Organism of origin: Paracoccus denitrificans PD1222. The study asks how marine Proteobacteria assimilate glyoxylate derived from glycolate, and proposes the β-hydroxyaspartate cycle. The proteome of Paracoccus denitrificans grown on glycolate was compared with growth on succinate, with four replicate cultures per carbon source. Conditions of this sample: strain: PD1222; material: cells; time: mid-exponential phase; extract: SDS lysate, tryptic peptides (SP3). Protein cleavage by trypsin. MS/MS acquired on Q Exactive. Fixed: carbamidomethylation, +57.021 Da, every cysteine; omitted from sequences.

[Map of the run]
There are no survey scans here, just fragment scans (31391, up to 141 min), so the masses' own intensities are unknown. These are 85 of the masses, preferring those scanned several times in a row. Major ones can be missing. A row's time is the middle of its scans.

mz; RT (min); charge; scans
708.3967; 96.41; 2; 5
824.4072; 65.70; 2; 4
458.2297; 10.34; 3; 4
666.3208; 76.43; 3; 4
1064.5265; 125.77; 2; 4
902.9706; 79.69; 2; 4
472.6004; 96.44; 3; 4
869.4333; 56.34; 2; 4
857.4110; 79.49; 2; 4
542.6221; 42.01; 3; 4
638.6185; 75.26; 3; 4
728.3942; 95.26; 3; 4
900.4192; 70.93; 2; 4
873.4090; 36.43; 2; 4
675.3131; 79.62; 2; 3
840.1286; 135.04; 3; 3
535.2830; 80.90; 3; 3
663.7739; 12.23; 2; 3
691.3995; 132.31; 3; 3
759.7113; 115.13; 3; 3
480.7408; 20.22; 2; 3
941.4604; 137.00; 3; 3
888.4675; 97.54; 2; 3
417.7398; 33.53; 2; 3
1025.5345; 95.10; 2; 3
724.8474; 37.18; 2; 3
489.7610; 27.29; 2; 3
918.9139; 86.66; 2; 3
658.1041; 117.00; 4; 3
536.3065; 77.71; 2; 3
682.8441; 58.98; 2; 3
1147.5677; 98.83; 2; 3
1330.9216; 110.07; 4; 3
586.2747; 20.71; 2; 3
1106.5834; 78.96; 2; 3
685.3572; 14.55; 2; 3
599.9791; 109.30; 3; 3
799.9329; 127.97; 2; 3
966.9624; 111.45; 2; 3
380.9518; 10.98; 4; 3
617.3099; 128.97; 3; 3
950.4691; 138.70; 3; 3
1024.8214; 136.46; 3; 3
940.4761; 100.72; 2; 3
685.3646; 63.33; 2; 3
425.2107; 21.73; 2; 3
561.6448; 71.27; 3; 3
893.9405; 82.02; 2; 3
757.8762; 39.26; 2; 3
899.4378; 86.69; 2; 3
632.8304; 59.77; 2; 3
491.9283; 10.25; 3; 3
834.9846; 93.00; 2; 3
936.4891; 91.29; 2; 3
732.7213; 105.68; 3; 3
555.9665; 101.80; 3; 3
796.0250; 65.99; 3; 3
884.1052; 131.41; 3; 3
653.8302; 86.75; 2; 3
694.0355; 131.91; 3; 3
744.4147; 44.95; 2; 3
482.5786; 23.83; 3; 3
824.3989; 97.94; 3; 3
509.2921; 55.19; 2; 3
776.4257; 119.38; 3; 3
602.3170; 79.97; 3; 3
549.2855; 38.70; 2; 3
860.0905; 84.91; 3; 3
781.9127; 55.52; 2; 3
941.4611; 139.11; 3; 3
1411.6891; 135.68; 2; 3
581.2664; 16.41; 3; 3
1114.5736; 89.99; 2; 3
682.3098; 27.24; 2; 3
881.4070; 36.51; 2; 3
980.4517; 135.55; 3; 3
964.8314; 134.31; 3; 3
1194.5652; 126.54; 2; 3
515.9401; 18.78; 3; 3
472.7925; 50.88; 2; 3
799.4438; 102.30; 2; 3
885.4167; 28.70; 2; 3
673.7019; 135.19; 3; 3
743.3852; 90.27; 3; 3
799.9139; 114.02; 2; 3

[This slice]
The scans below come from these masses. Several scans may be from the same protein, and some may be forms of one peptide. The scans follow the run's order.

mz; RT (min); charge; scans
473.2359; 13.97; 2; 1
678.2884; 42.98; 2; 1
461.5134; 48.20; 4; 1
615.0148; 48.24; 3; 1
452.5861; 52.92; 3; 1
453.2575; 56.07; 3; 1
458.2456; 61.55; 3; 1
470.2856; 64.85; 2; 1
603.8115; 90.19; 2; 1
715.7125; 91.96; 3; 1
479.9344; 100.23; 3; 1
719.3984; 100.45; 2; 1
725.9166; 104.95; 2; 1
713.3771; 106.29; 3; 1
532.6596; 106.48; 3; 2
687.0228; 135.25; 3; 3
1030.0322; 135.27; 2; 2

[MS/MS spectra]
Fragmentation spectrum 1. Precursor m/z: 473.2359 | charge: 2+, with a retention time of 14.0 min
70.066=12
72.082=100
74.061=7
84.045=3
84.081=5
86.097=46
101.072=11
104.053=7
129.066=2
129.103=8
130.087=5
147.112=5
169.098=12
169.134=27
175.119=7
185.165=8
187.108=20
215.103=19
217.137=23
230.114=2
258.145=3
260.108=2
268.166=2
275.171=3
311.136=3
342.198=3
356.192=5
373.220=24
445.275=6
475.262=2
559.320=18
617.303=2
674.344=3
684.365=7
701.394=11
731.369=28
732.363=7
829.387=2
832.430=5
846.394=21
Potential peptides:
1) VDGDSVPTR 99%
Peak labels: {"imm V": 72.082, "y7+": 731.369, "y3+": 373.220, "y8+": 846.394, "a2+": 187.108, "b2+": 215.103, "y5+": 559.320, "imm P": 70.066, "imm T": 74.061, "y1+": 175.119, "y3-NH3+": 356.192, "y6+": 674.344}

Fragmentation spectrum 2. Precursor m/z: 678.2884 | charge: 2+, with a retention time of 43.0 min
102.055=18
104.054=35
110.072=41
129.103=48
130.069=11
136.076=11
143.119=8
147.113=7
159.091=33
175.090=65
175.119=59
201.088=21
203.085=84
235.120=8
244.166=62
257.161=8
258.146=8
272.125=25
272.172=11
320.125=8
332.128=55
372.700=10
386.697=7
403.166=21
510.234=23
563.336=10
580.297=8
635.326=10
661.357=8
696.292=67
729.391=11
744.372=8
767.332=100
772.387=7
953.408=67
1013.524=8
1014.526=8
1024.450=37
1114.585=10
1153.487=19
Potential peptides:
1) MAEAWAGEYGDR 99%
Peak labels: {"y7+": 767.332, "b2+": 203.085, "y8+": 953.408, "y6+": 696.292, "a2+": 175.090, "y1+": 175.119, "b3+": 332.128, "y9+": 1024.450, "imm M": 104.054, "imm W": 159.091, "internal AEA": 272.125, "y4+": 510.234, "b4+": 403.166, "internal AE": 201.088, "y10+": 1153.487, "imm E": 102.055, "imm Y": 136.076}

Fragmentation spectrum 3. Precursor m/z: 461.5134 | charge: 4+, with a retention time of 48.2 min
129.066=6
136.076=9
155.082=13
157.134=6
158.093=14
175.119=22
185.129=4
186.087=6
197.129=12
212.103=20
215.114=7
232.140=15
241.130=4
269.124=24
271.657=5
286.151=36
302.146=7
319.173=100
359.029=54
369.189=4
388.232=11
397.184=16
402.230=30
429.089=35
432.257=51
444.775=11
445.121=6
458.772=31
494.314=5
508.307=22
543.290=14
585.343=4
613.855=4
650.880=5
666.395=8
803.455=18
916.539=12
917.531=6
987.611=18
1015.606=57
Potential peptides:
1) LGIRPEHLVPGGGQISGR 99%
Peak labels: {"y3+": 319.173, "b9+": 1015.606, "y4+": 432.257, "b8++": 458.772, "b7++": 402.230, "internal PGGG": 269.124, "b9++": 508.307, "y1+": 175.119, "internal PGG": 212.103, "b7+": 803.455, "a9+": 987.611, "internal PGGGQ": 397.184, "y2+": 232.140, "y1-NH3+": 158.093, "y5-NH3+": 543.290, "internal PG": 155.082, "internal VP": 197.129, "b8+": 916.539, "b6+": 666.395, "y3-NH3+": 302.146, "y2-NH3+": 215.114, "internal GQ": 186.087, "y5-H2O++": 271.657, "b11++": 585.343, "b12++": 613.855}

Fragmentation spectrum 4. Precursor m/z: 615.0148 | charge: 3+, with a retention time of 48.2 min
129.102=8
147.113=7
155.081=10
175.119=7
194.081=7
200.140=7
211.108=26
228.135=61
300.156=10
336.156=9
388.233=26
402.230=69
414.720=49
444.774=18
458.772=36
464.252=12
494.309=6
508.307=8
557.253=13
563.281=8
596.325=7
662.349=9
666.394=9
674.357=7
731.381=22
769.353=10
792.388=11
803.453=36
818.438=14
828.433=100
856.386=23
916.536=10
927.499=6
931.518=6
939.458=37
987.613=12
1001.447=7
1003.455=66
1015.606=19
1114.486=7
Same neutral mass as scan 3, at another charge and at about the same time. Shared peaks include that scan's b6+, b7+, b7++, b8+, b8++, b9+, b9++ and y1+.
Potential peptides:
1) LGIRPEHLVPGGGQISGR 90%
Peak labels: {"y9+": 828.433, "b7++": 402.230, "y9++": 414.720, "b8++": 458.772, "b7+": 803.453, "y8+": 731.381, "b9+": 1015.606, "a9+": 987.613, "y10++": 464.252, "b8+": 916.536, "internal PG": 155.081, "b6+": 666.394, "b9++": 508.307, "y7+": 674.357, "y1+": 175.119, "y10+": 927.499}

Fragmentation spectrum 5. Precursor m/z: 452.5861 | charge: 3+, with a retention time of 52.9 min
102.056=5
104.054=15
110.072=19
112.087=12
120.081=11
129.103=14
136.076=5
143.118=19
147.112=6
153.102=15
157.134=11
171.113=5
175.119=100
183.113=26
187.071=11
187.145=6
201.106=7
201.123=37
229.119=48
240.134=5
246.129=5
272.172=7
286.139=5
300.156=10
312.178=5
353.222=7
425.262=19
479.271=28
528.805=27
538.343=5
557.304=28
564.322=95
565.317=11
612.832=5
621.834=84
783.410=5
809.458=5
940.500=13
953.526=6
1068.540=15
Potential peptides:
1) LDAVMLRPVADR 99%
Peak labels: {"y1+": 175.119, "y10++": 564.322, "y11++": 621.834, "b2+": 229.119, "a2+": 201.123, "y5+": 557.304, "y8++": 479.271, "y9++": 528.805, "internal AV-CO": 143.118, "imm M": 104.054, "y8-NH3+": 940.500, "imm R-NH3": 112.087, "internal DA": 187.071, "b3+": 300.156, "internal AV": 171.113, "y11-H2O++": 612.832, "y7-NH3+": 809.458, "internal DAV": 286.139}

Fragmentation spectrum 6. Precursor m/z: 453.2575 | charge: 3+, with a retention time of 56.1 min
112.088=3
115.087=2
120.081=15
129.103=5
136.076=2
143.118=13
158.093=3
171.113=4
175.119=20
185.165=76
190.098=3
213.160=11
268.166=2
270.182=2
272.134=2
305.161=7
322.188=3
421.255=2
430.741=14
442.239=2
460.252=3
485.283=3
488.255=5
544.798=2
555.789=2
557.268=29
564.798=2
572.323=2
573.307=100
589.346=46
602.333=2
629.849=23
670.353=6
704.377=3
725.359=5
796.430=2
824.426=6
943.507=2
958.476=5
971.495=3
Potential peptides:
1) VIGIDRDPAVFR 99%
Peak labels: {"y10++": 573.307, "a2+": 185.165, "y5+": 589.346, "y11++": 629.849, "y1+": 175.119, "imm F": 120.081, "y7++": 430.741, "internal IG-CO": 143.118, "b2+": 213.160, "y2-NH3+": 305.161, "y8++": 488.255, "y8-NH3+": 958.476, "internal IG": 171.113, "y1-NH3+": 158.093, "imm R-NH3": 112.088, "y2+": 322.188, "y6+": 704.377, "b9-H2O++": 460.252, "internal DR": 272.134, "y3+": 421.255, "internal GIDR": 442.239, "y9++": 544.798, "y10-NH3++": 564.798, "b3+": 270.182, "y5-NH3+": 572.323, "internal PAV": 268.166}

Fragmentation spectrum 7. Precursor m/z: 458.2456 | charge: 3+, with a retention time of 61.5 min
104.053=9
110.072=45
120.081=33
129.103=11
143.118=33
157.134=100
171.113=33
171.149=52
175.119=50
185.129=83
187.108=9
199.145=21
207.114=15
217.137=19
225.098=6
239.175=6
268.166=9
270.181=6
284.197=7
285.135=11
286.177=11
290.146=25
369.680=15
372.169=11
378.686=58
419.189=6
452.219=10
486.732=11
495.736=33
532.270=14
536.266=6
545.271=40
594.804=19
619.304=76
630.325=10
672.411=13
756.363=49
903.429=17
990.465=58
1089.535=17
Potential peptides:
1) LAVVSFHSLEDR 99%
Peak labels: {"a2+": 157.134, "b2+": 185.129, "y5+": 619.304, "y8+": 990.465, "y6++": 378.686, "internal VV-CO": 171.149, "y1+": 175.119, "y6+": 756.363, "imm H": 110.072, "y9++": 545.271, "internal AV-CO": 143.118, "internal AV": 171.113, "y8++": 495.736, "imm F": 120.081, "y2+": 290.146, "internal VV": 199.145, "y10++": 594.804, "y7+": 903.429, "y9+": 1089.535, "y6-H2O++": 369.680, "y4+": 532.270, "internal SFH": 372.169, "internal FH": 285.135, "internal VVS": 286.177, "y8-H2O++": 486.732, "y7++": 452.219, "y11++": 630.325, "internal VS": 187.108, "internal VVS-H2O": 268.166, "b3+": 284.197, "internal HS": 225.098, "y9-H2O++": 536.266, "y3+": 419.189, "internal AVV": 270.181}

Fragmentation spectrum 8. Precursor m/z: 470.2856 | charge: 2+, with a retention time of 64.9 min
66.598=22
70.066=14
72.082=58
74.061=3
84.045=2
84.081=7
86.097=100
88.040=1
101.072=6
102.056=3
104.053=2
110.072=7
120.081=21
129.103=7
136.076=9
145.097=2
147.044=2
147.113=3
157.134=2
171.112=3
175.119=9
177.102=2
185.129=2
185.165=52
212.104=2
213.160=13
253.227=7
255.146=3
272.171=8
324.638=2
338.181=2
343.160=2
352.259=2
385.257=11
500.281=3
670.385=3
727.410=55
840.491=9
Potential peptides:
1) VLGGLDLPR 99%
Peak labels: {"imm L/I": 86.097, "imm V": 72.082, "y7+": 727.410, "a2+": 185.165, "imm P": 70.066, "b2+": 213.160, "y3+": 385.257, "y1+": 175.119, "y8+": 840.491, "y2+": 272.171, "y4+": 500.281, "y6+": 670.385, "y2-NH3+": 255.146, "internal LG": 171.112, "internal GGLD": 343.160, "imm D": 88.040}

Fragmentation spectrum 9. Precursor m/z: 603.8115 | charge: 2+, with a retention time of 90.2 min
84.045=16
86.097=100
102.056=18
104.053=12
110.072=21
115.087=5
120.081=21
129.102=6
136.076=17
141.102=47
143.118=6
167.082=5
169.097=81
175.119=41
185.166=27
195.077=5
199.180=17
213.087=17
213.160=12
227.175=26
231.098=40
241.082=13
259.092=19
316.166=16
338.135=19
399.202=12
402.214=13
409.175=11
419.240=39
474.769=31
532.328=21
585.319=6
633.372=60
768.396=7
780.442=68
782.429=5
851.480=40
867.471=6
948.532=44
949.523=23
Potential peptides:
1) EEPAFTLPFR 99%
Peak labels: {"imm L/I": 86.097, "internal PA": 169.097, "y6+": 780.442, "y5+": 633.372, "internal PA-CO": 141.102, "y8+": 948.532, "y1+": 175.119, "a2+": 231.098, "y7+": 851.480, "y3+": 419.240, "y8++": 474.769, "y4+": 532.328, "imm F": 120.081, "b2+": 259.092, "b3-H2O+": 338.135, "a1+": 102.056, "internal PAF": 316.166, "imm E-H2O": 84.045, "b2-H2O+": 241.082, "y3-NH3+": 402.214, "b4-H2O+": 409.175}

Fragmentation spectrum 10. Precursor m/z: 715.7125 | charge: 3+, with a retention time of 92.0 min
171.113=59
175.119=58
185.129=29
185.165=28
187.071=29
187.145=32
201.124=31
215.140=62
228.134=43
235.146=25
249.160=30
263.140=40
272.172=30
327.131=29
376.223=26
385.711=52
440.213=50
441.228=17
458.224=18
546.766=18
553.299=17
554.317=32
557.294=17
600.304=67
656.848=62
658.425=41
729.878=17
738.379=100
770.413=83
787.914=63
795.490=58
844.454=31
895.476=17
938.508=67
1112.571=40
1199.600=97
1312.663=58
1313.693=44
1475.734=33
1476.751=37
Potential peptides:
1) LGGETLVYLSSDDHGLLTVR 99%
Peak labels: {"y13++": 738.379, "y11+": 1199.600, "y11++": 600.304, "y14++": 787.914, "internal TL": 215.140, "y12++": 656.848, "b2+": 171.113, "y1+": 175.119, "y7+": 795.490, "b5-H2O+": 440.213, "b3+": 228.134, "y6+": 658.425, "internal VY": 263.140, "y10+": 1112.571, "internal TL-CO": 187.145, "y15++": 844.454, "internal LS": 201.124, "internal GE": 187.071, "internal LVY": 376.223, "internal VY-CO": 235.146, "b5+": 458.224, "b6-H2O+": 553.299}

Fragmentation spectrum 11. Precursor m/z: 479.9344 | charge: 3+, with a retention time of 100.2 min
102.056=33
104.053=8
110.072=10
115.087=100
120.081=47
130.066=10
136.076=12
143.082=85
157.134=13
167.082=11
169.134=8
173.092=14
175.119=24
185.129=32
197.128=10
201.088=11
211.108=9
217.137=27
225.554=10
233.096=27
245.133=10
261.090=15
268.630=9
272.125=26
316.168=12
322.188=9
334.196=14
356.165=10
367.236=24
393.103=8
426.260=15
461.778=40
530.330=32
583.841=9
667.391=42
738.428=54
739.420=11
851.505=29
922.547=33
Potential peptides:
1) AAEMLALAHLLER 99%
Peak labels: {"a2+": 115.087, "b2+": 143.082, "y6+": 738.428, "y5+": 667.391, "y8++": 461.778, "imm E": 102.056, "y8+": 922.547, "internal LA": 185.129, "y4+": 530.330, "y7+": 851.505, "internal EM-CO": 233.096, "internal ML-CO": 217.137, "b3+": 272.125, "y1+": 175.119, "y7++": 426.260, "internal EM": 261.090, "y5++": 334.196, "internal AE-CO": 173.092, "internal LA-CO": 157.134, "internal MLA": 316.168, "internal AE": 201.088, "internal ML": 245.133, "imm H": 110.072, "y10++": 583.841, "internal LAH": 322.188, "imm M": 104.053}

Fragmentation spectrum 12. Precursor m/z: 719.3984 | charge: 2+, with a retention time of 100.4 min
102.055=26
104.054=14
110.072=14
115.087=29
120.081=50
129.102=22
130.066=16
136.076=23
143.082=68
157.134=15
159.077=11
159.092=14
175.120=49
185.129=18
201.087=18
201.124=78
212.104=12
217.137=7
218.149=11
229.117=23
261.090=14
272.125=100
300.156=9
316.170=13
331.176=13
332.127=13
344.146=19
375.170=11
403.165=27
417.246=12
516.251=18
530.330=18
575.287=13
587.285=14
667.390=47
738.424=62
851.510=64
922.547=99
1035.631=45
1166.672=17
Same neutral mass as scan 11, at another charge and at about the same time. Recurring here: scan 11's b2+, b3+, y1+, y4+, y5+, y6+, y7+ and y8+.
Potential peptides:
1) AAEMLALAHLLER 99%
Peak labels: {"b3+": 272.125, "y8+": 922.547, "b2+": 143.082, "y7+": 851.510, "y6+": 738.424, "y1+": 175.120, "y5+": 667.390, "y9+": 1035.631, "a2+": 115.087, "b4+": 403.165, "imm E": 102.055, "b5+": 516.251, "y4+": 530.330, "internal LA": 185.129, "internal AE": 201.087, "y10+": 1166.672, "internal LA-CO": 157.134, "b6+": 587.285, "imm M": 104.054, "imm H": 110.072, "internal EM": 261.090, "internal AEM": 332.127, "internal MLA": 316.170, "y3+": 417.246, "a4+": 375.170}

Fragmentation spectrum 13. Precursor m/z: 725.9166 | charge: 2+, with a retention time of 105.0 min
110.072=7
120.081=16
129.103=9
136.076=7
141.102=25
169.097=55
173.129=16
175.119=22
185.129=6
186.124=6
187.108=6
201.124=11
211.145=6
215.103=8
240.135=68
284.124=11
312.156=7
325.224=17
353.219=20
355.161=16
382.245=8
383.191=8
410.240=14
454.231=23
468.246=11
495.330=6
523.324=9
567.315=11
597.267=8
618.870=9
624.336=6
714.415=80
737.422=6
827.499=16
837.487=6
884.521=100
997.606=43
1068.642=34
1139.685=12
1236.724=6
Potential peptides:
1) VDPAALGLPLLSER 99%
Peak labels: {"y8+": 884.521, "y6+": 714.415, "internal PAA": 240.135, "internal PA": 169.097, "y9+": 997.606, "y10+": 1068.642, "internal PA-CO": 141.102, "b5+": 454.231, "y1+": 175.119, "internal PAAL": 353.219, "internal LS-CO": 173.129, "internal DPAA": 355.161, "y7+": 827.499, "internal PAALG": 410.240, "y11+": 1139.685, "internal LS": 201.124, "internal DPA": 284.124, "b6+": 567.315, "internal PAALGL": 523.324, "y12++": 618.870, "b2+": 215.103, "b4+": 383.191, "b3+": 312.156, "internal AL": 185.129, "y12+": 1236.724, "b7+": 624.336, "a2+": 187.108, "internal LP": 211.145, "b8+": 737.422}

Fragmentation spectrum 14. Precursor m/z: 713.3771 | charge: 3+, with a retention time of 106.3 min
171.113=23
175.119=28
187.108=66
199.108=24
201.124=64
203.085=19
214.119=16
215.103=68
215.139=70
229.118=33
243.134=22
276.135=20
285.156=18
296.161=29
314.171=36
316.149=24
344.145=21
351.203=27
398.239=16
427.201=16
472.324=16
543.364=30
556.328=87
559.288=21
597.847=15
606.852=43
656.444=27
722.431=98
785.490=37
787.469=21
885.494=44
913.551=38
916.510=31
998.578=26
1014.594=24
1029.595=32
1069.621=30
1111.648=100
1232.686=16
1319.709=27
Potential peptides:
1) EIAMVFQSYALYPHLTVR 99%
Peak labels: {"y6+": 722.431, "a2+": 215.139, "y7+": 885.494, "b3+": 314.171, "y9+": 1069.621, "b3-H2O+": 296.161, "y1+": 175.119, "y11+": 1319.709, "y8+": 998.578, "b2+": 243.134, "b4-H2O+": 427.201, "y10+": 1232.686}
Probably mixed in: DVTPTQELAALIR (2+), giving b2+ 215.103, b3+ 316.149, y4+ 472.324, y5+ 543.364, y6+ 656.444, y7+ 785.490, y8+ 913.551, y9+ 1014.594, y10+ 1111.648

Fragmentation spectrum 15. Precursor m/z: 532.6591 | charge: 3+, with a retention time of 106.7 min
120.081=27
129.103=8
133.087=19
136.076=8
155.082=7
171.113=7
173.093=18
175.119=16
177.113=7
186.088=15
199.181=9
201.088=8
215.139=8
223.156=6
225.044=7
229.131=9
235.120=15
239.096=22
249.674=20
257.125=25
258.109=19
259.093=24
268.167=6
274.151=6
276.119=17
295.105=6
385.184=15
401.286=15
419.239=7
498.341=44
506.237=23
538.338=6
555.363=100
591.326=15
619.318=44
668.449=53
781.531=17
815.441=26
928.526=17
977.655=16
Potential peptides:
1) AEAPHIPVLLGPLLR 99%
Peak labels: {"y5+": 555.363, "y6+": 668.449, "b6+": 619.318, "y4+": 498.341, "b8+": 815.441, "b5+": 506.237, "y4++": 249.674, "a2+": 173.093, "y7+": 781.531, "b9+": 928.526, "y1+": 175.119, "y9+": 977.655, "a6+": 591.326, "internal PH": 235.120, "y3+": 401.286, "b2+": 201.088, "internal LG": 171.113, "internal GP": 155.082, "internal APHI": 419.239, "internal LGP": 268.167, "y5-NH3+": 538.338}

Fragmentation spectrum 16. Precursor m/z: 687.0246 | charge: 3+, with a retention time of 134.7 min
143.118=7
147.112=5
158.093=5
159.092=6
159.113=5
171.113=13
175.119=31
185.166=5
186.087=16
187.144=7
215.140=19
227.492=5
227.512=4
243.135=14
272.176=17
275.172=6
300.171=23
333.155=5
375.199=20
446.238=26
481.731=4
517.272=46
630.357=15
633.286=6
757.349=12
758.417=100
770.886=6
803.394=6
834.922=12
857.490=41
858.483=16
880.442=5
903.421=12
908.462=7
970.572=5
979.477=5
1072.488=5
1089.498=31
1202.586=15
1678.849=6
Potential peptides:
1) IWVNDEFGQLVAGLAAAER 99%
Peak labels: {"y8+": 758.417, "y5+": 517.272, "y9+": 857.490, "y1+": 175.119, "b9+": 1089.498, "y4+": 446.238, "b2+": 300.171, "y3+": 375.199, "a2+": 272.176, "internal GQ": 186.087, "y6+": 630.357, "b10+": 1202.586, "internal VA": 171.113, "b6+": 757.349, "internal VA-CO": 143.118, "imm W": 159.092, "b9-NH3+": 1072.488, "internal FGQ": 333.155, "y17++": 880.442, "y10+": 970.572, "y1-NH3+": 158.093}

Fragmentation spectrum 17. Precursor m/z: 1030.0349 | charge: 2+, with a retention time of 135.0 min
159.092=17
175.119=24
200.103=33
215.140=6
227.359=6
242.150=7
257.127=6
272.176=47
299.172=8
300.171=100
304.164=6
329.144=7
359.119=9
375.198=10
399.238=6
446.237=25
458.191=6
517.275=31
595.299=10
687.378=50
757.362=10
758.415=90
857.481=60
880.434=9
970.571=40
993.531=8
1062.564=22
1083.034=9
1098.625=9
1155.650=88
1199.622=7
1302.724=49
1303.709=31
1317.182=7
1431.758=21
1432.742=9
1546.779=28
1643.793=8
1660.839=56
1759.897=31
Same neutral mass as scan 16, in a different charge state and at about the same time. Shared peaks include that scan's b6+, y1+, y3+, y4+, y5+, y8+, y9+ and y10+.
Potential peptides:
1) IWVNDEFGQLVAGLAAAER 99%
Peak labels: {"b2+": 300.171, "y8+": 758.415, "y12+": 1155.650, "y9+": 857.481, "y16+": 1660.839, "y7+": 687.378, "y13+": 1302.724, "a2+": 272.176, "y10+": 970.571, "y5+": 517.275, "y17+": 1759.897, "y15+": 1546.779, "y4+": 446.237, "y1+": 175.119, "y14+": 1431.758, "imm W": 159.092, "b6+": 757.362, "y3+": 375.198, "internal NDE": 359.119, "y11+": 1098.625, "y16-NH3+": 1643.793, "internal GQL": 299.172, "internal VND": 329.144, "internal QL": 242.150, "b3+": 399.238, "y2+": 304.164, "internal VNDE": 458.191}

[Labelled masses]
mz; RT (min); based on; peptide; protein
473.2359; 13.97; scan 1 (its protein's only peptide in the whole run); VDGDSVPTR; L-carnitine dehydratase/bile acid-inducible protein F (A1AYG7) (rests on one peptide)
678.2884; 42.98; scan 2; MAEAWAGEYGDR; rsmH
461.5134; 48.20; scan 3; LGIRPEHLVPGGGQISGR; Carbohydrate ABC transporter ATP-binding protein, CUT1 family (A1B4W2)
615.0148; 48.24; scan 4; LGIRPEHLVPGGGQISGR; Carbohydrate ABC transporter ATP-binding protein, CUT1 family (A1B4W2)
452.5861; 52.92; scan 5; LDAVMLRPVADR; nnrD
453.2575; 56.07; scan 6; VIGIDRDPAVFR; rsmH
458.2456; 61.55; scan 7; LAVVSFHSLEDR; rsmH
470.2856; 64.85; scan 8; VLGGLDLPR; nnrD
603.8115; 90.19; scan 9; EEPAFTLPFR; rsmH
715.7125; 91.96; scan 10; LGGETLVYLSSDDHGLLTVR; Carbohydrate ABC transporter ATP-binding protein, CUT1 family (A1B4W2)
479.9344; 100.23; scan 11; AAEMLALAHLLER; Carbohydrate ABC transporter ATP-binding protein, CUT1 family (A1B4W2)
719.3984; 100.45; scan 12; AAEMLALAHLLER; Carbohydrate ABC transporter ATP-binding protein, CUT1 family (A1B4W2)
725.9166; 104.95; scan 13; VDPAALGLPLLSER; rsmH
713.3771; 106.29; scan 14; EIAMVFQSYALYPHLTVR; Carbohydrate ABC transporter ATP-binding protein, CUT1 family (A1B4W2)
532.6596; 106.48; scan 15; AEAPHIPVLLGPLLR; rsmH
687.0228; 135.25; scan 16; IWVNDEFGQLVAGLAAAER; rsmH
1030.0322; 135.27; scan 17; IWVNDEFGQLVAGLAAAER; rsmH

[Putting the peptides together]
- Scans 2, 6, 7, 9, 13, 15, 16 and 17: 7 peptides of Ribosomal RNA small subunit methyltransferase H (rsmH, A1AZK1). These scans cover residues 2-16, 47-70, 201-219, 227-238, 264-273 and 307-320 of its 322 residues.
- Scans 3, 4, 10, 11, 12 and 14: 4 peptides of Carbohydrate ABC transporter ATP-binding protein, CUT1 family (Pden_2469, A1B4W2). These scans cover residues 76-93, 117-129, 254-271 and 278-297 of its 330 residues.
- Scans 5 and 8: 2 peptides of Bifunctional NAD(P)H-hydrate repair enzyme (nnrD, A1BAI0). These scans cover residues 175-183 and 293-304 of its 509 residues.